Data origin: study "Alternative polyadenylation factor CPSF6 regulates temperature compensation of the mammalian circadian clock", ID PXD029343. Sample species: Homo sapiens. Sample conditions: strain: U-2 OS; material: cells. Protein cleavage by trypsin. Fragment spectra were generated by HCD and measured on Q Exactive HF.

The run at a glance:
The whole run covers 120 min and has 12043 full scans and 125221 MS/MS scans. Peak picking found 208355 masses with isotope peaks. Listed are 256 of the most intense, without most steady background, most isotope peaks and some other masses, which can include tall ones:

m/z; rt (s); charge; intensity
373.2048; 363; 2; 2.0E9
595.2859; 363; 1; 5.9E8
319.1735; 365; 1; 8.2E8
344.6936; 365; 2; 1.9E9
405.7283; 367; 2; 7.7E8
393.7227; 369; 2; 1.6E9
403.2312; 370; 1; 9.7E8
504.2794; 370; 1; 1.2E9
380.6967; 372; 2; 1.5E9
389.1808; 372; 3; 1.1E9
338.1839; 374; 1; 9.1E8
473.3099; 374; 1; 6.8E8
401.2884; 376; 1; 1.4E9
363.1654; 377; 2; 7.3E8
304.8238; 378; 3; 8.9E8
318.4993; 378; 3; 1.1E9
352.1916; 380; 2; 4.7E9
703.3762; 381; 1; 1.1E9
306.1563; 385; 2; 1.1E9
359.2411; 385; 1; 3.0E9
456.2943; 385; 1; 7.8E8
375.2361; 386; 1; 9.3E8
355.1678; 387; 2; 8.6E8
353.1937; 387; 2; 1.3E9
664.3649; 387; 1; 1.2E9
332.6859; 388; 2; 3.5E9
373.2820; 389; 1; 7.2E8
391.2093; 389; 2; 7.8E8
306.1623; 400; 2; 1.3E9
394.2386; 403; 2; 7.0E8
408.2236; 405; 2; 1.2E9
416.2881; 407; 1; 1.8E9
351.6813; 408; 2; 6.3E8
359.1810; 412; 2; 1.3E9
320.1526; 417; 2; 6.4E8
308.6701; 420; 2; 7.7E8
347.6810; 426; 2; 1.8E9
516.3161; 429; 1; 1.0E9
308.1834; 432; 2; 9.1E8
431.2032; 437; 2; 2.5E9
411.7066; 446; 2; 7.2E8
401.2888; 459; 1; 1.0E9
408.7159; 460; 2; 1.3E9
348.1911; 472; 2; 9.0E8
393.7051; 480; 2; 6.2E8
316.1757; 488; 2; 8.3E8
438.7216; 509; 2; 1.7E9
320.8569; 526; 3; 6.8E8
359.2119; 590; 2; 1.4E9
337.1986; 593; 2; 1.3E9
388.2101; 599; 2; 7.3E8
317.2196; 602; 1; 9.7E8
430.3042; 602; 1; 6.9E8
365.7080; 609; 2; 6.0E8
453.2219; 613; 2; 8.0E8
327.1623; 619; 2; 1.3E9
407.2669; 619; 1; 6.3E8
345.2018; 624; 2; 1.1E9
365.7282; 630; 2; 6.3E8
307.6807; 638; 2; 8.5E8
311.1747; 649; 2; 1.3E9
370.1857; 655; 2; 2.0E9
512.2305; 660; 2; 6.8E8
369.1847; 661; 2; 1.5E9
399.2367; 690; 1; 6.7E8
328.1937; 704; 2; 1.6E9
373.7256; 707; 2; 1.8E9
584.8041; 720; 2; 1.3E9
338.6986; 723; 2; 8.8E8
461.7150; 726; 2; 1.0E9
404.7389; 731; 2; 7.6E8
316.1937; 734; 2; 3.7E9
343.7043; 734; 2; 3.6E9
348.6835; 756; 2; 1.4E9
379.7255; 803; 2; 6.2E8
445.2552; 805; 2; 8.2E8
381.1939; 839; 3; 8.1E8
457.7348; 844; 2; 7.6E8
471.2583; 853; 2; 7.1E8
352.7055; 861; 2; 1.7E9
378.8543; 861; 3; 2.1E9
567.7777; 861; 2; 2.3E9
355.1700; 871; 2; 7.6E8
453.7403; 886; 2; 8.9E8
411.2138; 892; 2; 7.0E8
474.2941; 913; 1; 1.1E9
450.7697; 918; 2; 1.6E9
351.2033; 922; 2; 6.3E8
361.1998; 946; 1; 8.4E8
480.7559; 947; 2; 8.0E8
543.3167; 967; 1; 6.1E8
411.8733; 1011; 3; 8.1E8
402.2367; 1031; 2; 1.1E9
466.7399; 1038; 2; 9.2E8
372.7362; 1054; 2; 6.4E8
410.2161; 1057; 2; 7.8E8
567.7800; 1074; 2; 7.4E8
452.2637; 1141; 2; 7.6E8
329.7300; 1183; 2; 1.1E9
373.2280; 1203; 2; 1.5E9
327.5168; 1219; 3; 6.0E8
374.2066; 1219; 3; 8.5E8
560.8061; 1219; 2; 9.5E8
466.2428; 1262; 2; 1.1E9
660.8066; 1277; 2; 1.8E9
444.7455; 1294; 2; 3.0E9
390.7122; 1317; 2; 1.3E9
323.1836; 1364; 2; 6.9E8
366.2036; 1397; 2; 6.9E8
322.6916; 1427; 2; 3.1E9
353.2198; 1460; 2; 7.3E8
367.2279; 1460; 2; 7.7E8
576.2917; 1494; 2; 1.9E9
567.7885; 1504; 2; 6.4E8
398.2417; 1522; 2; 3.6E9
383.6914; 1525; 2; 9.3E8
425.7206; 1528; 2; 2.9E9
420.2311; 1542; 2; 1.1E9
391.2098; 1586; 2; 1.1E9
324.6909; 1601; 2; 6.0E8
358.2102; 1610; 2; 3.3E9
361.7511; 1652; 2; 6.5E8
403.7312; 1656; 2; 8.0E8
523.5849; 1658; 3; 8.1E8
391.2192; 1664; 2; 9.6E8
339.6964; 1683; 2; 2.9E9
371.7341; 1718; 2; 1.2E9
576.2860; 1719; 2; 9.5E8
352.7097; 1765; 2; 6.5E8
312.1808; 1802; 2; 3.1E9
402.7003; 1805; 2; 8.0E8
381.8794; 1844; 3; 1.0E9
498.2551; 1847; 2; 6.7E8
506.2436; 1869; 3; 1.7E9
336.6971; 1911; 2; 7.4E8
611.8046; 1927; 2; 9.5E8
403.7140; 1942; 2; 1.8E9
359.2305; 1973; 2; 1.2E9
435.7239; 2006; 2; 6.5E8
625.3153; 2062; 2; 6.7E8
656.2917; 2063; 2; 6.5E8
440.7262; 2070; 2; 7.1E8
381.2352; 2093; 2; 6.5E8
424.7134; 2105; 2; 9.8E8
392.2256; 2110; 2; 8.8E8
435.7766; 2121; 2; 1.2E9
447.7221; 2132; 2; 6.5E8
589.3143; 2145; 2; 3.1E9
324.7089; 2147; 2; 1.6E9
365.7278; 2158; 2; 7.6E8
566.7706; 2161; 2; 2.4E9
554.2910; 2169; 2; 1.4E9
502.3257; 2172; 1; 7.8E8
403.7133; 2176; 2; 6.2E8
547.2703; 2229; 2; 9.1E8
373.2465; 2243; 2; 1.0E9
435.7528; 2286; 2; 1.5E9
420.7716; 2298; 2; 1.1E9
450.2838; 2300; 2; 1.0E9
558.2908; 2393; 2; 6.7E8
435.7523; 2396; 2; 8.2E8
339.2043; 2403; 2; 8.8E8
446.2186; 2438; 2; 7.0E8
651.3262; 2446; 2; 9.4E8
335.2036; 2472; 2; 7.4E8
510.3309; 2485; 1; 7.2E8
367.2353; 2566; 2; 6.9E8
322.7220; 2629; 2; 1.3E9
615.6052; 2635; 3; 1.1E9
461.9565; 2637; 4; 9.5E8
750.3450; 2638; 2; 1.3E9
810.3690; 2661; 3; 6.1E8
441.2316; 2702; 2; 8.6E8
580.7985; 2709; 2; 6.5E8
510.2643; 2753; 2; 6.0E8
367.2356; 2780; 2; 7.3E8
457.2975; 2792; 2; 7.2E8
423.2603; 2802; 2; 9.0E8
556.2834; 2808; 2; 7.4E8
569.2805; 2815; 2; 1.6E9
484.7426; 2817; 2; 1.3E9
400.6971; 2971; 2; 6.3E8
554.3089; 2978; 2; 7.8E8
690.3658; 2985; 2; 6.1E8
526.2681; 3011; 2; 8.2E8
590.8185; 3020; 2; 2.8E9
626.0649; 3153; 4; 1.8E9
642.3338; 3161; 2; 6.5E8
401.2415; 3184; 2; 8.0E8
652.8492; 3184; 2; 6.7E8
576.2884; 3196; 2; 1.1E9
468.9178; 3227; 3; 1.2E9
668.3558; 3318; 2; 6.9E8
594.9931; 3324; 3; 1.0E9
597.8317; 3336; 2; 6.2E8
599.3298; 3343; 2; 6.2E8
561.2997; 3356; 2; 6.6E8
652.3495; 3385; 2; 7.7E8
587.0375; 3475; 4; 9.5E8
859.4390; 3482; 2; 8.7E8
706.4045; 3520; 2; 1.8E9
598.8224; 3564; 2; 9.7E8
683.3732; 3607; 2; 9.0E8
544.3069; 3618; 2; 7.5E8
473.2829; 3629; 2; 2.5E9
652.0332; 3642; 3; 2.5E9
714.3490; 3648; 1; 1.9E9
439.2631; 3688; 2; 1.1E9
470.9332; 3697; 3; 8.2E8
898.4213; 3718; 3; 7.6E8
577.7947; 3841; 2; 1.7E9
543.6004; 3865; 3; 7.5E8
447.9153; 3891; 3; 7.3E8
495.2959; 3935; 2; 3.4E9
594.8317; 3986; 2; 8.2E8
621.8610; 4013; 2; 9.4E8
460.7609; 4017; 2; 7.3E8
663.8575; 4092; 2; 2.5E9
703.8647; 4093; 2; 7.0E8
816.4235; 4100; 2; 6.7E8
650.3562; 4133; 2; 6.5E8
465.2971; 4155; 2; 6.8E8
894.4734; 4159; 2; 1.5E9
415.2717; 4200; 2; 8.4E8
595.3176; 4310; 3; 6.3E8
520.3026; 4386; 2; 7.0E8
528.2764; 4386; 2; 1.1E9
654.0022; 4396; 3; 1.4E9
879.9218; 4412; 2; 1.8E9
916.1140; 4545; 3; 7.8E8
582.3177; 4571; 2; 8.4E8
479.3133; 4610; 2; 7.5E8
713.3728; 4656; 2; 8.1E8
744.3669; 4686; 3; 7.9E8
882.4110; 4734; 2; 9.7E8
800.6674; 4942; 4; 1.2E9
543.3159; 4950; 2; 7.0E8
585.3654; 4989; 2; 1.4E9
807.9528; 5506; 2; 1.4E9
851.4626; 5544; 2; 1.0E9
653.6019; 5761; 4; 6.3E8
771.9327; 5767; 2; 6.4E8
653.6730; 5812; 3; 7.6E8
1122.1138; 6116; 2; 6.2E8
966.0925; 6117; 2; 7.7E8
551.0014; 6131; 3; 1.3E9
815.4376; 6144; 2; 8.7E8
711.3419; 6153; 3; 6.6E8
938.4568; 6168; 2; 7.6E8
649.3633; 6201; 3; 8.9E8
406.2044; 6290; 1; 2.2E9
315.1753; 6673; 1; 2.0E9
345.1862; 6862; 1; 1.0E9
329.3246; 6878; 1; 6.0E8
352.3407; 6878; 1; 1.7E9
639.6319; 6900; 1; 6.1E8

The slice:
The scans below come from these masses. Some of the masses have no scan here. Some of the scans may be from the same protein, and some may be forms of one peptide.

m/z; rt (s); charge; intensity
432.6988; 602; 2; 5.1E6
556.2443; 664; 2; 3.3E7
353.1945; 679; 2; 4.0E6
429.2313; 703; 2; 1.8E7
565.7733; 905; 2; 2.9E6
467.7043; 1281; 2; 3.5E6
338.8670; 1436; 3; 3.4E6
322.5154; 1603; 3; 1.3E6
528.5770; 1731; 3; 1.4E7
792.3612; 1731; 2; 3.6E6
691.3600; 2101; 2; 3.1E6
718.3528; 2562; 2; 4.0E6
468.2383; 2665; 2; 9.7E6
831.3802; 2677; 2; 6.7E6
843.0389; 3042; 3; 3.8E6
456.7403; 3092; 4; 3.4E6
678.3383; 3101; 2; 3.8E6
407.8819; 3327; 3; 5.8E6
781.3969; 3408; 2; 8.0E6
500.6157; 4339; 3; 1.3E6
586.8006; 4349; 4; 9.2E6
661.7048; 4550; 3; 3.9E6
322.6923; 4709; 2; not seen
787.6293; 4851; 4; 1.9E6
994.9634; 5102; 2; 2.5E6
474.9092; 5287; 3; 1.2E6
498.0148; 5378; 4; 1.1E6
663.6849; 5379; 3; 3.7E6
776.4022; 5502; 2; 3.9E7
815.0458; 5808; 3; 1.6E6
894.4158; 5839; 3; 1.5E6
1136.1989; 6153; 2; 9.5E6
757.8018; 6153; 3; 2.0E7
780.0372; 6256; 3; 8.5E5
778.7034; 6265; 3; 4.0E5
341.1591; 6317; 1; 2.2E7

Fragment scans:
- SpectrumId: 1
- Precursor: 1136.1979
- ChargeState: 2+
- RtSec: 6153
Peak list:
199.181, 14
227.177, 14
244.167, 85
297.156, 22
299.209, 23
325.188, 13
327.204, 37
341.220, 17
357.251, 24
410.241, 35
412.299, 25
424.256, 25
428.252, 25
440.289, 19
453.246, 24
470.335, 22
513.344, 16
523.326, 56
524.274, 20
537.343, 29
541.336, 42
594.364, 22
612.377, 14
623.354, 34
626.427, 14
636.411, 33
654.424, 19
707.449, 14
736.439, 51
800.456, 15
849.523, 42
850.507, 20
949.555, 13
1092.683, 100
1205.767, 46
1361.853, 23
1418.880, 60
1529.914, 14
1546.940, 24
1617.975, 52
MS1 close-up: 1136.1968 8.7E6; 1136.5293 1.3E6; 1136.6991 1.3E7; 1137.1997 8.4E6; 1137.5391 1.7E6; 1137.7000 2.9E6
Candidates: {"LLGGVTIAQGGVLPNIQAVLLPK": "99%"}
From: Histone H2AX (H2AX, P16104) (or a close relative)
Peak assignments:
1092.68 → y10
244.17 → y2
1418.88 → y14
523.33 → b6-H2O
1617.98 → y16
1205.77 → y11
541.34 → b6
327.20 → int. LGGV
623.35 → int. PNIQAV
636.41 → b7-H2O
424.26 → int. VLPN
453.25 → int. PNIQ
1546.94 → y15
357.25 → y3
1361.85 → y13
470.34 → y4
440.29 → b5
654.42 → b7
341.22 → b4
513.34 → a6
707.45 → b8-H2O
1529.91 → y15-NH3
227.18 → b2
626.43 → a7
199.18 → a2
325.19 → int. LPN
949.56 → b11-H2O

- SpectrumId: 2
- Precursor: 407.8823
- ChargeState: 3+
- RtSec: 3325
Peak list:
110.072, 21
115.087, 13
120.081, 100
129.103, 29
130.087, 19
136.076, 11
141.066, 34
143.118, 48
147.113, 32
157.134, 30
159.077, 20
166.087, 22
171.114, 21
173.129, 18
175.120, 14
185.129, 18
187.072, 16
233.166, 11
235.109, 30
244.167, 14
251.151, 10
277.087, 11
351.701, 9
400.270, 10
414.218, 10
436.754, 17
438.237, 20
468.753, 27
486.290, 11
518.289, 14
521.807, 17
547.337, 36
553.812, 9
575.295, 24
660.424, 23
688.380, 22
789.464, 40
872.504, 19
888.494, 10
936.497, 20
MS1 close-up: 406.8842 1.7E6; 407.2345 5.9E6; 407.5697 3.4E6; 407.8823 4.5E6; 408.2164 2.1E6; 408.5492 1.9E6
Candidates: {"GMLEKIDM(ox)IR": "40%", "GM(ox)LEKIDMIR": "5%"}
Positional isomers that this scan does not fully resolve.
From: RNA-binding protein 12 (RBM12, Q9NTZ6), if the peptide is right
Peak assignments (best match):
175.12 → y1
Another precursor seems to contribute: IAVM(ox)ELFRPK, 3+, precursor 407.24. Ions: y1 147.11, b2 185.13, y2 244.17, y4 547.34, y5 660.42, y6 789.46, y7 936.50

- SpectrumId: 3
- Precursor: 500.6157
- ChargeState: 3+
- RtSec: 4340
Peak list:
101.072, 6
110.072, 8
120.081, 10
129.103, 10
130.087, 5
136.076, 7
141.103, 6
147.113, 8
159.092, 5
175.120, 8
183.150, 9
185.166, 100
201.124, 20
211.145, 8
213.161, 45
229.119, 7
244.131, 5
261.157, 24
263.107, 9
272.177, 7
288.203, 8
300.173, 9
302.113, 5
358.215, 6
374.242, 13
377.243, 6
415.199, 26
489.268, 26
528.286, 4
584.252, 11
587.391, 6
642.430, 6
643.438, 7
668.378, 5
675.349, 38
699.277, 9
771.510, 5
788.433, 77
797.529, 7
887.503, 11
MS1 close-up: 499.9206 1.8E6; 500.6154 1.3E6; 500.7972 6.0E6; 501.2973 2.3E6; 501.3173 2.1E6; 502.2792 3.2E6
Candidates: {"LQGLPIVAGTM(ox)DIR": "60%"}
From: RNA-binding protein 12 (RBM12, Q9NTZ6), if the peptide is right
Peak assignments:
175.12 → y1
288.20 → y2
101.07 → Imm-Q
Another precursor seems to contribute: LVLWDINK, 2+, precursor 500.80. Ions: y1 147.11, b2 213.16, y2 261.16, y3 374.24, y4 489.27, y5 675.35, y6 788.43, y7 887.50

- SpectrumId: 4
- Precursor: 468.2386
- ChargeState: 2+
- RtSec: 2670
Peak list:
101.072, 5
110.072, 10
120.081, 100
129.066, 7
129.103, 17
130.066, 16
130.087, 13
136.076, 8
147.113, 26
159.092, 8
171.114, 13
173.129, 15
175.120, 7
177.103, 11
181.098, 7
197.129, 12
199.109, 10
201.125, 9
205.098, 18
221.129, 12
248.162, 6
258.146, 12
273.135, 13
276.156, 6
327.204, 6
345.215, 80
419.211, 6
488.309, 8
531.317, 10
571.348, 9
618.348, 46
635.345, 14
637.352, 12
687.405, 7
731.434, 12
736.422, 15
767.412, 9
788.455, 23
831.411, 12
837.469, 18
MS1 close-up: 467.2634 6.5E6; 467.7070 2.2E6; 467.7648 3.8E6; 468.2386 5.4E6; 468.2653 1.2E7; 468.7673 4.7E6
Candidates: {"NWM(ox)LVEK": "99%"}
From: Adenosine kinase (ADK, P55263)
Peak assignments:
147.11 → y1
129.10 → y1-H2O
635.35 → y5
130.09 → y1-NH3
273.14 → a2
258.15 → y2-H2O
571.35 → y5-CH4SO
159.09 → Imm-W
488.31 → y4
276.16 → y2
Another precursor seems to contribute: FGISSVPTK, 2+, precursor 468.27. Ions: b2 205.10, y2 248.16, y3 345.22, y5 531.32, y6 618.35, y7 731.43, y8 788.46

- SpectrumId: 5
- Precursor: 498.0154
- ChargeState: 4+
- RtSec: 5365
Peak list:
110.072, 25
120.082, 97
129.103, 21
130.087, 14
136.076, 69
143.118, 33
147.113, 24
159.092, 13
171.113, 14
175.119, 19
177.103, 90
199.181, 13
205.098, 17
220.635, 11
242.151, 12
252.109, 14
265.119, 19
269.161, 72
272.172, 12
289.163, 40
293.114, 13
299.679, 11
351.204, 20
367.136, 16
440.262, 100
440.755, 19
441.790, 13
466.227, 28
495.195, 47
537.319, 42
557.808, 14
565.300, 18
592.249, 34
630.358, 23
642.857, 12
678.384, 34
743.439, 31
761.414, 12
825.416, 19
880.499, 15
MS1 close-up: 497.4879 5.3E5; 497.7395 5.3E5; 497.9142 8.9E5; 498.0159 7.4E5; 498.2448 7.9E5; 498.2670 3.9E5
Candidates: {"NHQDPLAVAYHLIIDNR": "99%"}
From: 5'-AMP-activated protein kinase catalytic subunit alpha-1 (PRKAA1, Q13131)
Peak assignments:
136.08 → Imm-Y
495.20 → b4
289.16 → y2
592.25 → b5
743.44 → y6
110.07 → Imm-H
630.36 → y5
175.12 → y1
440.76 → y7++
880.50 → y7
557.81 → y9++
252.11 → b2
242.15 → int. AVA
642.86 → y11++
Another precursor seems to contribute: GFYEGIM(ox)LVDGFK, 3+, precursor 497.92. Ions: y1 147.11, b2 205.10, y3 351.20, y4 466.23, y5 565.30, y6 678.38, y7 825.42

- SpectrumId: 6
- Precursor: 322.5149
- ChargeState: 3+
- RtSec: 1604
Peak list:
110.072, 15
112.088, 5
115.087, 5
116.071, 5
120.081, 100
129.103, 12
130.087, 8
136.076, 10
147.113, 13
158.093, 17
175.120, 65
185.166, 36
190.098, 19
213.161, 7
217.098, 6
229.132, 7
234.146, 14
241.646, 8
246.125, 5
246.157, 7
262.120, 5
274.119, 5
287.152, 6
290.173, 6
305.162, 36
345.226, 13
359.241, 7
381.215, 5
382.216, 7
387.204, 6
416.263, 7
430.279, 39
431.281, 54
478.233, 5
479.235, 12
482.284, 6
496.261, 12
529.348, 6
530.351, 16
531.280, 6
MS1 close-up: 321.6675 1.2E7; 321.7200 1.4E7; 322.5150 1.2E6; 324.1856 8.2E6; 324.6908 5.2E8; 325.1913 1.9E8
Candidates: {"AIMAHVPAR": "40%", "KLDEVFSK": "10%"}
The evidence is split between these peptides.
From: Espin-like protein (ESPNL, Q6ZVH7), if the peptide is right
Peak assignments (best match):
175.12 → y1
158.09 → y1-NH3
110.07 → Imm-H
246.16 → y2
229.13 → y2-NH3
387.20 → b4
290.17 → y5++
112.09 → Imm-R-NH3

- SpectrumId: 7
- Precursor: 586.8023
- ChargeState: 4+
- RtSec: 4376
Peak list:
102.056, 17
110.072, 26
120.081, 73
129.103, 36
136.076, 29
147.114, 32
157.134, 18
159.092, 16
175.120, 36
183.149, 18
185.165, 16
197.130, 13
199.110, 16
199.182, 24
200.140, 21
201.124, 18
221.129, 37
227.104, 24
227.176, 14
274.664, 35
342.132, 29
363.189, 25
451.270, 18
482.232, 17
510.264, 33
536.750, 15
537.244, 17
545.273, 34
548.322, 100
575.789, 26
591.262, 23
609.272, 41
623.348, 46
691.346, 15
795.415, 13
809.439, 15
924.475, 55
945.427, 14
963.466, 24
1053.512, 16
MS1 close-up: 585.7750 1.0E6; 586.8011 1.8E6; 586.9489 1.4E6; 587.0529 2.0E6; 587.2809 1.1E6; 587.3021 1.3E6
Candidates: {"WAHLDIAGVM(ox)TNKDEVPYLR": "60%"}
From: Cytosol aminopeptidase (LAP3, P28838), if the peptide is right
Peak assignments:
548.32 → y4
175.12 → y1
274.66 → y4++
136.08 → Imm-Y
110.07 → Imm-H
451.27 → y3
102.06 → Imm-E
159.09 → Imm-W
691.35 → y11++

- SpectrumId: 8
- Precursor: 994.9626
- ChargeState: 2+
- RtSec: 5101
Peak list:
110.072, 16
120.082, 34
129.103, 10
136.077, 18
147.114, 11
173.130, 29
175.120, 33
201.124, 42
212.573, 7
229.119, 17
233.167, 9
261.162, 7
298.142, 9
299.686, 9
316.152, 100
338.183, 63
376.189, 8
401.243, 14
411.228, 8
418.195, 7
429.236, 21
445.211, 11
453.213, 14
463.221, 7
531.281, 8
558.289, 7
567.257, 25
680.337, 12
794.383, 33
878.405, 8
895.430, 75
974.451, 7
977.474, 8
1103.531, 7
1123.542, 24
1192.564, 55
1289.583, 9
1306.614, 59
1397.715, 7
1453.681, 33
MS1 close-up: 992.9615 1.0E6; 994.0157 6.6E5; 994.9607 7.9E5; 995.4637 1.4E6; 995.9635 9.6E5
Candidates: no peptide assigned

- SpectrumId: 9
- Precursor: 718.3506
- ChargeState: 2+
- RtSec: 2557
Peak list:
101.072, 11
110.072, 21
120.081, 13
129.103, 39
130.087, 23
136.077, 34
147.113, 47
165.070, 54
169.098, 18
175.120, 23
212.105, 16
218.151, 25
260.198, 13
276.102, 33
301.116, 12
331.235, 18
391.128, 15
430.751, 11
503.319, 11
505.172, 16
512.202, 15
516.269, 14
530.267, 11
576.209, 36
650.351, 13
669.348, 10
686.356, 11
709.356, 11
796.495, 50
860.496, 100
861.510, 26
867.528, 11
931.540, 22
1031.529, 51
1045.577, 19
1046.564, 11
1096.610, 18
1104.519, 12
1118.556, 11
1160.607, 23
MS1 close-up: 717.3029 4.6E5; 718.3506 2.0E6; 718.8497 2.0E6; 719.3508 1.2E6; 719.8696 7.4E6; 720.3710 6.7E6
Candidates: {"M(ox)QDNAPLM(ox)TALAK": "99%"}
From: Signal recognition particle receptor subunit alpha (SRPRA, P08240)
Peak assignments:
860.50 → y8
796.50 → y8-CH4SO
147.11 → y1
129.10 → y1-H2O
576.21 → b5
276.10 → b2
218.15 → y2
1160.61 → y11
130.09 → y1-NH3
931.54 → y9
1045.58 → y10
331.24 → y3
1096.61 → y11-CH4SO
169.10 → int. AP
505.17 → b4
212.11 → b2-CH4SO
391.13 → b3
650.35 → y6
301.12 → int. DNA
686.36 → prec-CH4SO++
709.36 → prec-H2O++
101.07 → Imm-Q
503.32 → y5
530.27 → int. PLM(ox)TA
430.75 → y8++
867.53 → y9-CH4SO

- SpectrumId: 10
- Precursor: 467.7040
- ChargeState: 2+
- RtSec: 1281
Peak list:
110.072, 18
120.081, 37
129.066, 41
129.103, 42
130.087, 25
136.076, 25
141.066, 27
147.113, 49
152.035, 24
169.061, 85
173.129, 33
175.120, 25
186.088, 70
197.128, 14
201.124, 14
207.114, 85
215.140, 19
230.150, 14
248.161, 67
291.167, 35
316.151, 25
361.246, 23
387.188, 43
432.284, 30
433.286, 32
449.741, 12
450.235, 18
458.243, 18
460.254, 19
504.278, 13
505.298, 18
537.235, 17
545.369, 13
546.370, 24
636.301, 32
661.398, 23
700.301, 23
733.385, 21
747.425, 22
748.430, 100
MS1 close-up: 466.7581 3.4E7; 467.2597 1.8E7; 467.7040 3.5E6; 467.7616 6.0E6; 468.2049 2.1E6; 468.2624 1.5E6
Candidates: {"SFYGM(ox)ADK": "90%"}
From: Alpha-1,6-mannosyl-glycoprotein 2-beta-N-acetylglucosaminyltransferase (MGAT2, Q10469)
Peak assignments:
207.11 → a2
147.11 → y1
129.10 → y1-H2O
120.08 → Imm-F
636.30 → y6-CH4SO
130.09 → y1-NH3
316.15 → y3-NH3
136.08 → Imm-Y
700.30 → y6
537.24 → y5

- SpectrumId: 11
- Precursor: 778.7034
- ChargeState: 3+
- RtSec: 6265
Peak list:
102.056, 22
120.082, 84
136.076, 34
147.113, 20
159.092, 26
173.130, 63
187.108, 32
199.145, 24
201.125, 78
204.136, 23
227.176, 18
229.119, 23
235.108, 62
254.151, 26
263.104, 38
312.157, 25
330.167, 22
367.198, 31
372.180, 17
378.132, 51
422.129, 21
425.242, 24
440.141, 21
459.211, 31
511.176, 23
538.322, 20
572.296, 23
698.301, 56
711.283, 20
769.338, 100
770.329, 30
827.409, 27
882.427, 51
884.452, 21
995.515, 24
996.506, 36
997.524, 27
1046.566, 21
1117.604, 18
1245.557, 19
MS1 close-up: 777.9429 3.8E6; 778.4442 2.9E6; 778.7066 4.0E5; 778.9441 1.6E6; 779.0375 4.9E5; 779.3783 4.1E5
Candidates: {"DFDFWLSEVEALLASEDYGK": "99%"}
From: Spectrin alpha chain, non-erythrocytic 1 (SPTAN1, Q13813)
Peak assignments:
769.34 → y7
120.08 → Imm-F
201.13 → int. LS
173.13 → int. LS-CO
235.11 → a2
698.30 → y6
378.13 → b3
882.43 → y8
263.10 → b2
136.08 → Imm-Y
187.11 → y2-NH3
367.20 → y3
159.09 → Imm-W
312.16 → int. LSE-H2O
995.52 → y9
229.12 → int. EV
204.14 → y2
102.06 → Imm-E
330.17 → int. LSE
147.11 → y1
711.28 → b5
227.18 → int. LL

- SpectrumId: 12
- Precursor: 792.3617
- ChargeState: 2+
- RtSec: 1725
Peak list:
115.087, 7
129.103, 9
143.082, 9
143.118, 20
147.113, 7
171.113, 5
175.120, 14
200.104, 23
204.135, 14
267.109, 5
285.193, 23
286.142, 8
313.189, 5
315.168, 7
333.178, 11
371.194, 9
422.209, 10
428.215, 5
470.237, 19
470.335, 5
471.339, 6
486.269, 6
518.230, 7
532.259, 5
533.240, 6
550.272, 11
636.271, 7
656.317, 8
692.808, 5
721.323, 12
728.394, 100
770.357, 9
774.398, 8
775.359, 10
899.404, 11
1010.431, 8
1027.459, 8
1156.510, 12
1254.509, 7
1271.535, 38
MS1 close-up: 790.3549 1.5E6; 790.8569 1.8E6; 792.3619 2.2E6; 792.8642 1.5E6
Candidates: {"AAGIDEQENWHEGK": "99%"}
From: Cytosol aminopeptidase (LAP3, P28838)
Peak assignments:
1271.54 → y10
200.10 → b3
285.19 → a4
143.12 → int. GI-CO
470.24 → y4
204.14 → y2
1156.51 → y9
721.32 → y12++
899.40 → y7
333.18 → y3
129.10 → y1-H2O
770.36 → y6
143.08 → b2
286.14 → int. GID
656.32 → y5
1027.46 → y8
1010.43 → y8-NH3
147.11 → y1
115.09 → a2
315.17 → y3-H2O
1254.51 → y10-NH3
636.27 → y10++
428.22 → b5
313.19 → b4
267.11 → int. HE
692.81 → y11++
171.11 → int. GI

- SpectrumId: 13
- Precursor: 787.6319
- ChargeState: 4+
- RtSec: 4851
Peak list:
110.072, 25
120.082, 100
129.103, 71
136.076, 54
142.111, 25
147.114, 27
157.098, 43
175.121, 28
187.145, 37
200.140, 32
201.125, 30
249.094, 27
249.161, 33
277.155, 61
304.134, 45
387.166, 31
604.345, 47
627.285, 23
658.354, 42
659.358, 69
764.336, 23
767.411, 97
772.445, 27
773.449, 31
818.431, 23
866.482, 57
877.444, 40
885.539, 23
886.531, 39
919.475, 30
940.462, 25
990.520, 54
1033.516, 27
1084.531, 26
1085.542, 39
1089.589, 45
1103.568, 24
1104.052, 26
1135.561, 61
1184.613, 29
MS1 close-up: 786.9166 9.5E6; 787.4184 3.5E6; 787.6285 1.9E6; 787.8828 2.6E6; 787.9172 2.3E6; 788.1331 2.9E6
Candidates: {"GVM(ox)TTGSDIGFSVIQAHDVQNPLHFGEM(ox)K": "90%"}
From: Nuclear pore membrane glycoprotein 210 (NUP210, Q8TEM1)
Peak assignments:
120.08 → Imm-F
129.10 → a2
1135.56 → y20++
304.13 → b3
157.10 → b2
147.11 → y1
1033.52 → y18++
940.46 → y16++
110.07 → Imm-H
1103.57 → y20-CH4SO++
764.34 → y6
627.29 → y5

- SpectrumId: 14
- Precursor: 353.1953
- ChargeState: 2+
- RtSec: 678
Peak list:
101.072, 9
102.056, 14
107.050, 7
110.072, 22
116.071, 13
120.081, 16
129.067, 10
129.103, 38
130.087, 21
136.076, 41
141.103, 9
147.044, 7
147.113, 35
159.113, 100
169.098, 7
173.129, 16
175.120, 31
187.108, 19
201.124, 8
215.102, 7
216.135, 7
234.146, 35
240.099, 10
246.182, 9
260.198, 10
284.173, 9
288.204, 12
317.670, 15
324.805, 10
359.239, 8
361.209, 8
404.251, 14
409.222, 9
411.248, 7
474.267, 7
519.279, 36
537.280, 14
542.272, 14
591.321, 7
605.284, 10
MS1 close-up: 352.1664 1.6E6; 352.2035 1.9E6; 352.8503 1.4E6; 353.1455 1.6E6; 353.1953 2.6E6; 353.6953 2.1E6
Candidates: {"SVDGISK": "95%"}
From: Serine/threonine-protein phosphatase 1 regulatory subunit 10 (PPP1R10, Q96QC0)
Peak assignments:
159.11 → a2
129.10 → y1-H2O
519.28 → y5
147.11 → y1
234.15 → y2
130.09 → y1-NH3
187.11 → b2
173.13 → int. IS-CO
404.25 → y4
201.12 → int. IS
216.14 → y2-H2O
215.10 → int. VD
169.10 → b2-H2O

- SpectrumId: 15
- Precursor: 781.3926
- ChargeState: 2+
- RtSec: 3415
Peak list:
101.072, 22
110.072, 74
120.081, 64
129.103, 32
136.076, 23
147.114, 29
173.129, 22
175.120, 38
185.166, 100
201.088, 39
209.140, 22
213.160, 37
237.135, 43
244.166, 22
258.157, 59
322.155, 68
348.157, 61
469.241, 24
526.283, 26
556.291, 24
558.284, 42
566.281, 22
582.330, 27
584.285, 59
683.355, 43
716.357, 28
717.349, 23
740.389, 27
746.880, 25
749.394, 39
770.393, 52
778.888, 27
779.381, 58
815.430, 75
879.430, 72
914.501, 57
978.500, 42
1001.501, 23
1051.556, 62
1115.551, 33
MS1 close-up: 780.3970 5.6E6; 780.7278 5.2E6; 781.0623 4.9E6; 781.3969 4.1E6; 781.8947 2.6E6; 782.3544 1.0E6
Candidates: {"EAFVHVVTLEDM(ox)R": "99%"}
From: RNA-binding protein 12 (RBM12, Q9NTZ6)
Peak assignments:
815.43 → y7-CH4SO
110.07 → Imm-H
879.43 → y7
322.16 → y2
120.08 → Imm-F
1051.56 → y9-CH4SO
348.16 → b3
584.29 → b5
258.16 → y2-CH4SO
914.50 → y8-CH4SO
683.36 → b6
978.50 → y8
558.28 → y9++
749.39 → prec-CH4SO++
201.09 → b2
175.12 → y1
1115.55 → y9
716.36 → y6-CH4SO
526.28 → y9-CH4SO++
556.29 → a5
566.28 → b5-H2O

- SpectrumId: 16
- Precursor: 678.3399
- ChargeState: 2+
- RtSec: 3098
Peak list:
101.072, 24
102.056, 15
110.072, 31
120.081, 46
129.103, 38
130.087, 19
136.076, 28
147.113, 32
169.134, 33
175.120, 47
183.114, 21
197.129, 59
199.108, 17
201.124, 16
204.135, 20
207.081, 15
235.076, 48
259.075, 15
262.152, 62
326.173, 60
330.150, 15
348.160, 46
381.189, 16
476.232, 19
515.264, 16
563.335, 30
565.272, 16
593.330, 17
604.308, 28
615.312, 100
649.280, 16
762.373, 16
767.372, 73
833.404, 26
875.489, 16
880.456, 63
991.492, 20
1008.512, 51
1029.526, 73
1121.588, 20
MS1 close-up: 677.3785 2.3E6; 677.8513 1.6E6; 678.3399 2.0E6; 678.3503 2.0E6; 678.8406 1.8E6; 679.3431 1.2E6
Candidates: {"M(ox)SLQLYQVDSR": "99%"}
From: 5'-AMP-activated protein kinase catalytic subunit alpha-1 (PRKAA1, Q13131)
Peak assignments:
767.37 → y6
880.46 → y7
262.15 → y2
1008.51 → y8
235.08 → b2
175.12 → y1
348.16 → b3
136.08 → Imm-Y
604.31 → y5
101.07 → Imm-Q
991.49 → y8-NH3
330.15 → b3-H2O
207.08 → a2

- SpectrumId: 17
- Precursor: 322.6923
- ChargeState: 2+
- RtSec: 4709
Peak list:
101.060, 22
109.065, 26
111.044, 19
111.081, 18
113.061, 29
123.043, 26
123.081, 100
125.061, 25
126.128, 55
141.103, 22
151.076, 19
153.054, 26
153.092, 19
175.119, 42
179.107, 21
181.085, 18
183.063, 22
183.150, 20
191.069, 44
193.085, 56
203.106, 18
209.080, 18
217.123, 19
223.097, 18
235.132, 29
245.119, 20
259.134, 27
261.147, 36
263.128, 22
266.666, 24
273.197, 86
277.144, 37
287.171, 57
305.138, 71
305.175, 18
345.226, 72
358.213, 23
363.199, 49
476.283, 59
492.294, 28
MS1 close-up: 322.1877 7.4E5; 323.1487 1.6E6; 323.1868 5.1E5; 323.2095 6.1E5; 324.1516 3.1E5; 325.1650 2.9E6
Candidates: {"APSGGKK": "90%"}
From: Histone H2AX (H2AX, P16104)
Peak assignments:
476.28 → y5
287.17 → y6++
141.10 → a2

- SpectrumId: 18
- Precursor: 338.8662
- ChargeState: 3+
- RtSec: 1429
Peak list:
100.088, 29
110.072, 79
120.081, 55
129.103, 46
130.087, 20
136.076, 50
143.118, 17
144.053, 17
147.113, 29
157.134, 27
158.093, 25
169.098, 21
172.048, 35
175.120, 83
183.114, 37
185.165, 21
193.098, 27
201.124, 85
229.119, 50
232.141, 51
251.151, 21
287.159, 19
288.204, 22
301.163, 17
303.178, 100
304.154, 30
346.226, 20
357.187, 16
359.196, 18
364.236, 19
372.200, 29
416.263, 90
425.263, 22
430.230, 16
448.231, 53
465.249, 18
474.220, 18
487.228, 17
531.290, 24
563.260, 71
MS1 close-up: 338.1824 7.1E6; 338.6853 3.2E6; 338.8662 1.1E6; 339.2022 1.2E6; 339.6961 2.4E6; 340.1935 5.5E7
Candidates: {"HLLPEHIR": "99%"}
From: Mitochondrial intermediate peptidase (MIPEP, Q99797)
Peak assignments:
175.12 → y1
110.07 → Imm-H
158.09 → y1-NH3
288.20 → y2
425.26 → y3
251.15 → b2
346.23 → b3-H2O
364.24 → b3

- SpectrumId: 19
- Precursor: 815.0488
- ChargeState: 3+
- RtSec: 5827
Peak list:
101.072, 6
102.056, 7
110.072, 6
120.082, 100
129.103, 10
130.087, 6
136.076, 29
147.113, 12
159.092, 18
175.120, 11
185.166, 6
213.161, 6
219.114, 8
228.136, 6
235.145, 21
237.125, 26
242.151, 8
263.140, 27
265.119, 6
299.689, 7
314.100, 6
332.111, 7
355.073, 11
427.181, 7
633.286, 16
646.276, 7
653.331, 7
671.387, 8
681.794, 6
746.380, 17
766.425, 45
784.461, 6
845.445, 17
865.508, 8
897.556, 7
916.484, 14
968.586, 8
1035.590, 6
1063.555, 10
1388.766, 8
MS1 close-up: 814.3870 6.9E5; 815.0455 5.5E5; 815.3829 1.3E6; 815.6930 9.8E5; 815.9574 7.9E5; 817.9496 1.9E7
Candidates: {"DDTIM(ox)ATESEVTAFAVLDQDQK": "90%"}
From: Adenosine kinase (ADK, P55263)
Peak assignments:
120.08 → Imm-F
845.45 → y7
746.38 → y6
633.29 → y5
916.48 → y8
147.11 → y1
129.10 → y1-H2O
1063.56 → y9
102.06 → Imm-E
427.18 → b4-H2O
332.11 → b3
314.10 → b3-H2O
101.07 → Imm-Q
130.09 → y1-NH3

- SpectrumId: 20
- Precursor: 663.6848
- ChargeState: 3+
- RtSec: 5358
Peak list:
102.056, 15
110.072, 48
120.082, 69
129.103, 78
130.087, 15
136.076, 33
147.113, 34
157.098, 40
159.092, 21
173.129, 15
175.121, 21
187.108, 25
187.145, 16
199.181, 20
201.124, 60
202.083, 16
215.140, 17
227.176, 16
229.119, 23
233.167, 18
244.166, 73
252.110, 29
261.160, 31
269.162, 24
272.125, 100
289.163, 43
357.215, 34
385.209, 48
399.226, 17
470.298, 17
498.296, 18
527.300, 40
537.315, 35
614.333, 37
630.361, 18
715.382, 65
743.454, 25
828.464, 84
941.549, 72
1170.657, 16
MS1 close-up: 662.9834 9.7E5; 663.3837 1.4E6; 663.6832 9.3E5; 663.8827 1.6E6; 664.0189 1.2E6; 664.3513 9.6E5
Same neutral mass as scan 5, at another charge and at about the same time. Recurring here: that scan's b2, y1, y2, y5 and y6.
Candidates: {"NHQDPLAVAYHLIIDNR": "90%"}
From: 5'-AMP-activated protein kinase catalytic subunit alpha-1 (PRKAA1, Q13131)
Peak assignments:
110.07 → Imm-H
289.16 → y2
136.08 → Imm-Y
252.11 → b2
743.45 → y6
175.12 → y1
630.36 → y5
Another precursor seems to contribute: GVDILLTSPWPK, 2+, precursor 663.38. Ions: y1 147.11, b2 157.10, y2 244.17, b3 272.13, b4 385.21, b5 498.30, y4 527.30, y5 614.33, y6 715.38, y7 828.46, y8 941.55

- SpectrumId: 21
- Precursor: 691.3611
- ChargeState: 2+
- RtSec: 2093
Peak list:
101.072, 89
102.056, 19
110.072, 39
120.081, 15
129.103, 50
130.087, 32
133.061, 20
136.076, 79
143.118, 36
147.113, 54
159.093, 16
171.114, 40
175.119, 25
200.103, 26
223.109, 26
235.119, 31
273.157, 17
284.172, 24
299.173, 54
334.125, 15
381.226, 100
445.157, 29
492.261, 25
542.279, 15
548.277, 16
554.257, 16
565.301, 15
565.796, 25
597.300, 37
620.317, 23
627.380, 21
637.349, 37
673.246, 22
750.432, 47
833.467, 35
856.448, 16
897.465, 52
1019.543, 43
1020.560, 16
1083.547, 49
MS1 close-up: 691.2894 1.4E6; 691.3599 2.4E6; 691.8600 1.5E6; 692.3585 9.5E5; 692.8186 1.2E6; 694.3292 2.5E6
Candidates: {"VAQWM(ox)IQQPHK": "99%"}
From: Adenosine kinase (ADK, P55263)
Peak assignments:
381.23 → y3
101.07 → Imm-Q
299.17 → b3
147.11 → y1
897.47 → y7
129.10 → y1-H2O
1083.55 → y8
750.43 → y6
1019.54 → y8-CH4SO
171.11 → b2
110.07 → Imm-H
637.35 → y5
143.12 → a2
833.47 → y7-CH4SO
130.09 → y1-NH3
235.12 → int. PH
200.10 → int. AQ
492.26 → y4-NH3
284.17 → y2
620.32 → y5-NH3
159.09 → Imm-W
542.28 → y8++
334.13 → int. WM(ox)

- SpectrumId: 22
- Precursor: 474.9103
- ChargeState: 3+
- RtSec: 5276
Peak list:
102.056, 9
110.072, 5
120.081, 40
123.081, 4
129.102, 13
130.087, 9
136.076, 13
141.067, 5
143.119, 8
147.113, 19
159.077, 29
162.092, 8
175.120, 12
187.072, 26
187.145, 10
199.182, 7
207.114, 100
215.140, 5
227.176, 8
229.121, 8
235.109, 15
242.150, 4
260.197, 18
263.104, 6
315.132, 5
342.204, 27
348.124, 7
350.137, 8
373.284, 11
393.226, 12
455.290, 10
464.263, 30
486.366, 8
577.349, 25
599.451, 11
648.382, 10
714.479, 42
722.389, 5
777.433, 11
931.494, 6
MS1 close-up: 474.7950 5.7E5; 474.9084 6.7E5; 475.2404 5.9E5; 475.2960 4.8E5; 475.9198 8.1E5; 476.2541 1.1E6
Candidates: {"DAAGIAM(ox)EAIAFAR": "99%"}
From: Signal recognition particle receptor subunit alpha (SRPRA, P08240)
Peak assignments:
120.08 → Imm-F
464.26 → y4
159.08 → a2
187.07 → b2
577.35 → y5
175.12 → y1
393.23 → y3
777.43 → y7
648.38 → y6
102.06 → Imm-E
348.12 → int. AM(ox)E
315.13 → b4
242.15 → int. AGI
Another precursor seems to contribute: SFDLLILK, 2+, precursor 474.79. Ions: y1 147.11, b2 235.11, y2 260.20, b3 350.14, y3 373.28, y4 486.37, y5 599.45, y6 714.48

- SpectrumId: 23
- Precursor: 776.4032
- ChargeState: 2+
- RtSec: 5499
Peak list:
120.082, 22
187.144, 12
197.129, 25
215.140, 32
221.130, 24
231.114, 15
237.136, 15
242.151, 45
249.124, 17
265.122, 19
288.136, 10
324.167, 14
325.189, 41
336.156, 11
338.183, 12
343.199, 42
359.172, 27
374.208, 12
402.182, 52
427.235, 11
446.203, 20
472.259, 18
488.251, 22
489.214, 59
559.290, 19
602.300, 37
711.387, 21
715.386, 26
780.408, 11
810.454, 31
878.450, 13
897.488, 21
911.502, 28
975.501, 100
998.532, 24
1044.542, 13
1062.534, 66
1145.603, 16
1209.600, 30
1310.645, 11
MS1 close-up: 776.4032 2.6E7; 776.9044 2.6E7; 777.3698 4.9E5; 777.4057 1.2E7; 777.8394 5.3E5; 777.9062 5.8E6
Candidates: {"LQTNRDGAASLSYR": "60%"}
From: Nuclear pore membrane glycoprotein 210 (NUP210, Q8TEM1), if the peptide is right
Peak assignments:
242.15 → b2
343.20 → b3
325.19 → b3-H2O
1209.60 → y11
338.18 → y2
1310.65 → y12

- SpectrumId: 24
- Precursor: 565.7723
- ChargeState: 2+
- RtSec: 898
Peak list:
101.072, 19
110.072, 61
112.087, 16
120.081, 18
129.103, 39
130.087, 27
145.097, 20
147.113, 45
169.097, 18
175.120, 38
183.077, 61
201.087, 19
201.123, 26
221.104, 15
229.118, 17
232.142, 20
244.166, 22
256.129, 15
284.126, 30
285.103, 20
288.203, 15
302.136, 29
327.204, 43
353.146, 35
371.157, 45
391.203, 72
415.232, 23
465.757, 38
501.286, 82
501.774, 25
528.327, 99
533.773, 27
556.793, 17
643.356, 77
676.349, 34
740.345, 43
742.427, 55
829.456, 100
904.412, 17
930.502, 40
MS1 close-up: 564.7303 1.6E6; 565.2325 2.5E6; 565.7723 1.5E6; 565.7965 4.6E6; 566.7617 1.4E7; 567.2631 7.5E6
Candidates: {"HM(ox)LQVDPM(ox)K": "90%"}
From: 5'-AMP-activated protein kinase catalytic subunit alpha-1 (PRKAA1, Q13131)
Peak assignments:
391.20 → y3
110.07 → Imm-H
147.11 → y1
327.20 → y3-CH4SO
740.35 → b6
129.10 → y1-H2O
130.09 → y1-NH3
533.77 → prec-CH4SO++
285.10 → b2
101.07 → Imm-Q
221.10 → b2-CH4SO

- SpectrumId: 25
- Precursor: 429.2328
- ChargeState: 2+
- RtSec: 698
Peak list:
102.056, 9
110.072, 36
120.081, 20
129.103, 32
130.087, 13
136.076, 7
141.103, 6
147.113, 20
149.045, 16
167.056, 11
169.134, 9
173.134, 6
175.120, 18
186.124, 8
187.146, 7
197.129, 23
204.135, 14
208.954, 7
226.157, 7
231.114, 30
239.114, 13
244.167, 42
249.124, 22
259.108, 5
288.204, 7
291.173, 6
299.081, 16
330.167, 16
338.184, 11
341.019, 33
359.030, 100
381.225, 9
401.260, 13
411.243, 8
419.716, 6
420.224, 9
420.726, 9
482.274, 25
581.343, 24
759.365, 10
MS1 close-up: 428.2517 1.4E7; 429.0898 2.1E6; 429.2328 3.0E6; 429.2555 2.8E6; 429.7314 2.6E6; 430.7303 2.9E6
Candidates: {"EFVTHPK": "99%"}
From: Cytosol aminopeptidase (LAP3, P28838)
Peak assignments:
244.17 → y2
110.07 → Imm-H
129.10 → y1-H2O
482.27 → y4
581.34 → y5
249.12 → a2
120.08 → Imm-F
147.11 → y1
130.09 → y1-NH3
338.18 → int. VTH
420.73 → prec-H2O++ isotope
420.22 → prec-H2O++
381.23 → y3
102.06 → a1
226.16 → y2-H2O
291.17 → y5++
259.11 → b2-H2O

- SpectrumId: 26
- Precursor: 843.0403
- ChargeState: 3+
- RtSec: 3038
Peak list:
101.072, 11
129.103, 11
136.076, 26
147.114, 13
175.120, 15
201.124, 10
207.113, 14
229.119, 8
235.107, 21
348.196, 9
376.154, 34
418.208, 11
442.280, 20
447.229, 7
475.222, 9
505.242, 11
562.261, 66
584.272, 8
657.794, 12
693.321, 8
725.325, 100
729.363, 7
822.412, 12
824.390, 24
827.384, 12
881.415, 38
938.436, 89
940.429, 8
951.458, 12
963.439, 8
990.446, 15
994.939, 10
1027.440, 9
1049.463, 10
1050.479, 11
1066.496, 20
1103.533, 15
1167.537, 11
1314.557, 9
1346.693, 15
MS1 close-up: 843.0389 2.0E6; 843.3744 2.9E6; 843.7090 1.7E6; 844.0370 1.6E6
Candidates: {"LDM(ox)VPHLETDMM(diox)QGGVYGSGGER": "50%", "LDM(ox)VPHLETDM(diox)MQGGVYGSGGER": "40%"}
Positional isomers that this scan does not fully resolve.
From: A-kinase anchor protein 8-like (AKAP8L, Q9ULX6)
Peak assignments (best match):
725.33 → y7
938.44 → y10
562.26 → y6
881.42 → y9
376.15 → b3
136.08 → Imm-Y
824.39 → y8
1066.50 → y11
1103.53 → b10-CH4SO
175.12 → y1
822.41 → b7
951.46 → b8
418.21 → y4
1167.54 → b10
505.24 → y5
101.07 → Imm-Q
1049.46 → y11-NH3
201.12 → a2
475.22 → b4
229.12 → b2
693.32 → int. PHLETD
584.27 → b10++
447.23 → a4

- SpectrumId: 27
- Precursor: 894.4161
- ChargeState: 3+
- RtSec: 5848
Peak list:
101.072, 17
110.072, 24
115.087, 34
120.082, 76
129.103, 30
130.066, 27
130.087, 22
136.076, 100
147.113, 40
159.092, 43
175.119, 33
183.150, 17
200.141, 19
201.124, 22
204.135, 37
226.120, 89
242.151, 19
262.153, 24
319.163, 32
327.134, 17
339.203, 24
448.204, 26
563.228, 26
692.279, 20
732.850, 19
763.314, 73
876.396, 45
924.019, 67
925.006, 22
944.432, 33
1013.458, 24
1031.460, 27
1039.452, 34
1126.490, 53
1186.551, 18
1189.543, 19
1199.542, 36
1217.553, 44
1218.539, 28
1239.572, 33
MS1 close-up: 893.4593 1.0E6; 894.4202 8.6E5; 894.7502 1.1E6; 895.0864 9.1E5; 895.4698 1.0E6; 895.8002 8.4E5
Candidates: {"YYFYHGLSWPQLSYIAEDEN(deam)GK": "99%"}
From: N-alpha-acetyltransferase 10 (NAA10, P41227)
Peak assignments:
136.08 → Imm-Y
226.12 → int. PQ
120.08 → Imm-F
763.31 → y7
1126.49 → y10
876.40 → y8
1217.55 → b9
159.09 → Imm-W
147.11 → y1
204.14 → y2
1199.54 → b9-H2O
1039.45 → y9
1239.57 → y11
944.43 → b7
319.16 → y3
129.10 → y1-H2O
1031.46 → b8
563.23 → y5
448.20 → y4
110.07 → Imm-H
1013.46 → b8-H2O
339.20 → int. PQL
130.09 → y1-NH3
201.12 → int. LS
692.28 → y6
242.15 → int. QL
732.85 → y13++
1189.54 → a9
101.07 → Imm-Q
327.13 → b2

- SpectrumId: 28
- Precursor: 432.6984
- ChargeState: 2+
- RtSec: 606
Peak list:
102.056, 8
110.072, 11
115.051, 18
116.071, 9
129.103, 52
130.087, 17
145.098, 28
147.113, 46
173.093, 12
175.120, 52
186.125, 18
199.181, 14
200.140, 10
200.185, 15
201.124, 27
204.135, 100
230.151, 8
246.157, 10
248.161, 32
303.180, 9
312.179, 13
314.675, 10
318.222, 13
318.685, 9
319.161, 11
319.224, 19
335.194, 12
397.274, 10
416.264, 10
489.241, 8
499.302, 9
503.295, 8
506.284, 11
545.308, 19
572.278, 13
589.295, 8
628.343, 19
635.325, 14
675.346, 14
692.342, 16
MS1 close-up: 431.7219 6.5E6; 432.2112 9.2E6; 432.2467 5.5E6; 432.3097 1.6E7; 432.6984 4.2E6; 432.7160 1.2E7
Candidates: {"DIM(ox)DAQR": "70%", "GDM(ox)EQIR": "5%"}
The evidence is split between these peptides.
From: Signal recognition particle receptor subunit alpha (SRPRA, P08240), if the peptide is right
Peak assignments (best match):
175.12 → y1
201.12 → a2
572.28 → y5-CH4SO
303.18 → y2
489.24 → y4

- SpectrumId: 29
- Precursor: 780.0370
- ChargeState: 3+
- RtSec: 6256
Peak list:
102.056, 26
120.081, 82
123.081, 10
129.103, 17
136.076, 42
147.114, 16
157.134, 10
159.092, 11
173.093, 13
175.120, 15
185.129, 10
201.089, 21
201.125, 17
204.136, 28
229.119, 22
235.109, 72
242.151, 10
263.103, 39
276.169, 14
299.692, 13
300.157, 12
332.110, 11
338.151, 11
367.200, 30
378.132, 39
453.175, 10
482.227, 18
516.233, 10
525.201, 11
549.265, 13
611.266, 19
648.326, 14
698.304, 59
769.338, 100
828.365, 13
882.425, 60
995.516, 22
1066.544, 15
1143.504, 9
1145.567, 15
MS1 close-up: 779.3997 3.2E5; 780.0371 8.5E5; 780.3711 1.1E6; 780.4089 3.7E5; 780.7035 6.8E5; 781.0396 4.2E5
Relative to scan 11, this peptide measures about 4.00 Da heavier. Recurring here: scan 11's b3, y1, y2, y3, y6, y7, y8 and y9.
Candidates: {"DFDFW(kyn)LSEVEALLASEDYGK": "85%"}
From: Spectrin alpha chain, non-erythrocytic 1 (SPTAN1, Q13813)
Peak assignments:
769.34 → y7
120.08 → Imm-F
235.11 → a2
882.43 → y8
698.30 → y6
136.08 → Imm-Y
378.13 → b3
263.10 → b2
367.20 → y3
204.14 → y2
102.06 → Imm-E
995.52 → y9
229.12 → int. EV
201.09 → int. EA
611.27 → y5
482.23 → y4
129.10 → y1-H2O
201.13 → int. LS
147.11 → y1
1066.54 → y10
173.09 → int. EA-CO
828.37 → b6
300.16 → int. VEA
525.20 → b4
338.15 → int. FW(kyn)
159.09 → Imm-W
332.11 → int. SED
157.13 → int. AL-CO
185.13 → int. AL
1143.50 → b9

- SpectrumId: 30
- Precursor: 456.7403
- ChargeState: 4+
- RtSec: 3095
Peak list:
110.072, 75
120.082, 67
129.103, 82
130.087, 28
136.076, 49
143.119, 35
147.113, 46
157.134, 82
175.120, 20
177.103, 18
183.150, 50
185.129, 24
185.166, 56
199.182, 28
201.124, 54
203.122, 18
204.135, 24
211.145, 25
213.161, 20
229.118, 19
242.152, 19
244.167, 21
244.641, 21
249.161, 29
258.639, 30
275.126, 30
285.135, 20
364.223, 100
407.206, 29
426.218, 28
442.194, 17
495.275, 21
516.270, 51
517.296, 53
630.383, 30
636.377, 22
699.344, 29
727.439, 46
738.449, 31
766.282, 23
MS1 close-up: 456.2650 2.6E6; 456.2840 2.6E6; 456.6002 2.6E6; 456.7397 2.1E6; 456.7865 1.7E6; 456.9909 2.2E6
Candidates: {"DLKPENVLLDAHM(ox)NAK": "60%"}
From: 5'-AMP-activated protein kinase catalytic subunit alpha-1 (PRKAA1, Q13131) (or a close relative), if the peptide is right
Peak assignments:
129.10 → y1-H2O
110.07 → Imm-H
201.12 → a2
147.11 → y1
130.09 → y1-NH3
229.12 → b2

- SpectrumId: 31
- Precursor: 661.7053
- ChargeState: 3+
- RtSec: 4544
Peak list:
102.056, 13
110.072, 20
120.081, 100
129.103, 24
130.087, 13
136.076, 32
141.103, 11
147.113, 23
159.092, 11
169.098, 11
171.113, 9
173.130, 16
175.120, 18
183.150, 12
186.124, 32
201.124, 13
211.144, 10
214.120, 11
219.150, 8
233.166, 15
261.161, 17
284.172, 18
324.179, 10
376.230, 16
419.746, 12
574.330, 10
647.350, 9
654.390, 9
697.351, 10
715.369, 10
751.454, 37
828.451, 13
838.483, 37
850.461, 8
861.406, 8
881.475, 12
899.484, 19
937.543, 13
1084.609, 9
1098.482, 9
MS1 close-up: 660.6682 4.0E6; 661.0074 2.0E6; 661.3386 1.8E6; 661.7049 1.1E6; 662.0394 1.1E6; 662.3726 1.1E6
Candidates: {"TPLSTGGTLAFVSPSLAVHK": "90%"}
From: Transcriptional repressor p66-alpha (GATAD2A, Q86YP4)
Peak assignments:
120.08 → Imm-F
838.48 → y8
751.45 → y7
129.10 → y1-H2O
147.11 → y1
110.07 → Imm-H
899.48 → b10
284.17 → y2
173.13 → int. LS-CO
376.23 → y7++
130.09 → y1-NH3
201.12 → int. LS
937.54 → y9
828.45 → b9
419.75 → y8++
183.15 → int. PL-CO
881.48 → b10-H2O
715.37 → b8
211.14 → int. PL
697.35 → b8-H2O
171.11 → a2
654.39 → y6
1084.61 → y10

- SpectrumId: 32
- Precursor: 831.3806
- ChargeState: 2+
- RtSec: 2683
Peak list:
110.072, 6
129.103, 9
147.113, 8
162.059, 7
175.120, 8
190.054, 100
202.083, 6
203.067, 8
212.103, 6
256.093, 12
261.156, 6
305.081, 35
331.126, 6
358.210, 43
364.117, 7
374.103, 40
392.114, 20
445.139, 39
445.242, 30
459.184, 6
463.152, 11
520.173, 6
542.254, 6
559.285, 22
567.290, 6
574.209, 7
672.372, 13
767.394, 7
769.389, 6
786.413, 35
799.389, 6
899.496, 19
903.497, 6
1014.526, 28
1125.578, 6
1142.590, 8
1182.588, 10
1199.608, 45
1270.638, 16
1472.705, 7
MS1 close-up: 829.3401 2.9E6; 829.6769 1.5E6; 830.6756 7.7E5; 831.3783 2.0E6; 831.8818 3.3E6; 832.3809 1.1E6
Candidates: {"(ac)-M(ox)DSAGQDINLNSPNK": "99%"}
From: Tumor protein D54 (TPD52L2, O43399)
Peak assignments:
190.05 → b1
1199.61 → y11
358.21 → y3
374.10 → b3-H2O
445.14 → b4-H2O
305.08 → b2
786.41 → y7
445.24 → y4
1014.53 → y9
559.29 → y5
392.11 → b3
899.50 → y8
1270.64 → y12
672.37 → y6
463.15 → b4
1182.59 → y11-NH3
129.10 → y1-H2O
1142.59 → y10
203.07 → int. DS
147.11 → y1
1472.71 → y14
162.06 → a1
364.12 → a3
261.16 → y2
212.10 → int. PN
769.39 → y7-NH3
202.08 → int. NS
542.25 → y5-NH3
331.13 → int. DSAG
520.17 → b5

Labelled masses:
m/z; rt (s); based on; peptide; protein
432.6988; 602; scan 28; DIM(ox)DAQR (uncertain); SRPRA, if the peptide is right
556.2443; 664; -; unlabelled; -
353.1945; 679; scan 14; SVDGISK; PPP1R10
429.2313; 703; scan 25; EFVTHPK; LAP3
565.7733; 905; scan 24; HM(ox)LQVDPM(ox)K; PRKAA1
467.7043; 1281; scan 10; SFYGM(ox)ADK; MGAT2
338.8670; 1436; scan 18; HLLPEHIR; MIPEP
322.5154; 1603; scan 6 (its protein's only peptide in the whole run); AIMAHVPAR (only a guess); ESPNL, if the peptide is right (rests on one peptide)
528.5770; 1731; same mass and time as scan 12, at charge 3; AAGIDEQENWHEGK; LAP3
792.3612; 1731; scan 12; AAGIDEQENWHEGK; LAP3
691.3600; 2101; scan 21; VAQWM(ox)IQQPHK; ADK
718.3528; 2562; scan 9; M(ox)QDNAPLM(ox)TALAK; SRPRA
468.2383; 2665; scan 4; NWM(ox)LVEK; ADK
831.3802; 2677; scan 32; (ac)-M(ox)DSAGQDINLNSPNK; TPD52L2
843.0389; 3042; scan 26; LDM(ox)VPHLETDMM(diox)QGGVYGSGGER (site uncertain); AKAP8L
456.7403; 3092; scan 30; DLKPENVLLDAHM(ox)NAK (uncertain); PRKAA1 (or a close relative), if the peptide is right
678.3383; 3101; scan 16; M(ox)SLQLYQVDSR; PRKAA1
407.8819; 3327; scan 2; GMLEKIDM(ox)IR (only a guess); RBM12, if the peptide is right
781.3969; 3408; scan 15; EAFVHVVTLEDM(ox)R; RBM12
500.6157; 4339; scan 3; LQGLPIVAGTM(ox)DIR (uncertain); RBM12, if the peptide is right
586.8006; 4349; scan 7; WAHLDIAGVM(ox)TNKDEVPYLR (uncertain); LAP3, if the peptide is right
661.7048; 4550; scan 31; TPLSTGGTLAFVSPSLAVHK; GATAD2A
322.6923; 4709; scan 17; APSGGKK; H2AX
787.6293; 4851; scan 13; GVM(ox)TTGSDIGFSVIQAHDVQNPLHFGEM(ox)K; NUP210
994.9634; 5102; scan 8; unlabelled; -
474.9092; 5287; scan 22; DAAGIAM(ox)EAIAFAR; SRPRA
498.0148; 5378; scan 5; NHQDPLAVAYHLIIDNR; PRKAA1
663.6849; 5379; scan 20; NHQDPLAVAYHLIIDNR; PRKAA1
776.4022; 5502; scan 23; LQTNRDGAASLSYR (uncertain); NUP210, if the peptide is right
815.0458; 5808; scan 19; DDTIM(ox)ATESEVTAFAVLDQDQK; ADK
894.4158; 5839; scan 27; YYFYHGLSWPQLSYIAEDEN(deam)GK; NAA10
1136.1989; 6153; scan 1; LLGGVTIAQGGVLPNIQAVLLPK; H2AX (or a close relative)
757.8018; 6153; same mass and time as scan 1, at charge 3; LLGGVTIAQGGVLPNIQAVLLPK; H2AX (or a close relative)
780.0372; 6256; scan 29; DFDFW(kyn)LSEVEALLASEDYGK; SPTAN1
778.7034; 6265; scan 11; DFDFWLSEVEALLASEDYGK; SPTAN1
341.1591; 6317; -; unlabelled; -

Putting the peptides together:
- Scans 1 and 17: 2 peptides of Histone H2AX (H2AX, P16104). These scans cover residues 97-119 and 129-135 of its 143 residues. 1 of the peptides could also come from a close relative.
- Scans 4, 19 and 21: 3 peptides of Adenosine kinase (ADK, P55263). These scans cover residues 89-99, 172-178 and 286-307 of its 362 residues.
- Scans 5, 16, 20 and 24: 3 peptides of 5'-AMP-activated protein kinase catalytic subunit alpha-1 (PRKAA1, Q13131). These scans cover residues 258-266, 326-342 and 458-468 of its 559 residues. Scan 30 may belong here too.
- Scans 9 and 22: 2 peptides of Signal recognition particle receptor subunit alpha (SRPRA, P08240). These scans cover residues 497-510 and 525-537 of its 638 residues. Scan 28 may belong here too.
- Scans 12 and 25: 2 peptides of Cytosol aminopeptidase (LAP3, P28838). These scans cover residues 105-118 and 470-476 of its 519 residues. Scan 7 may belong here too.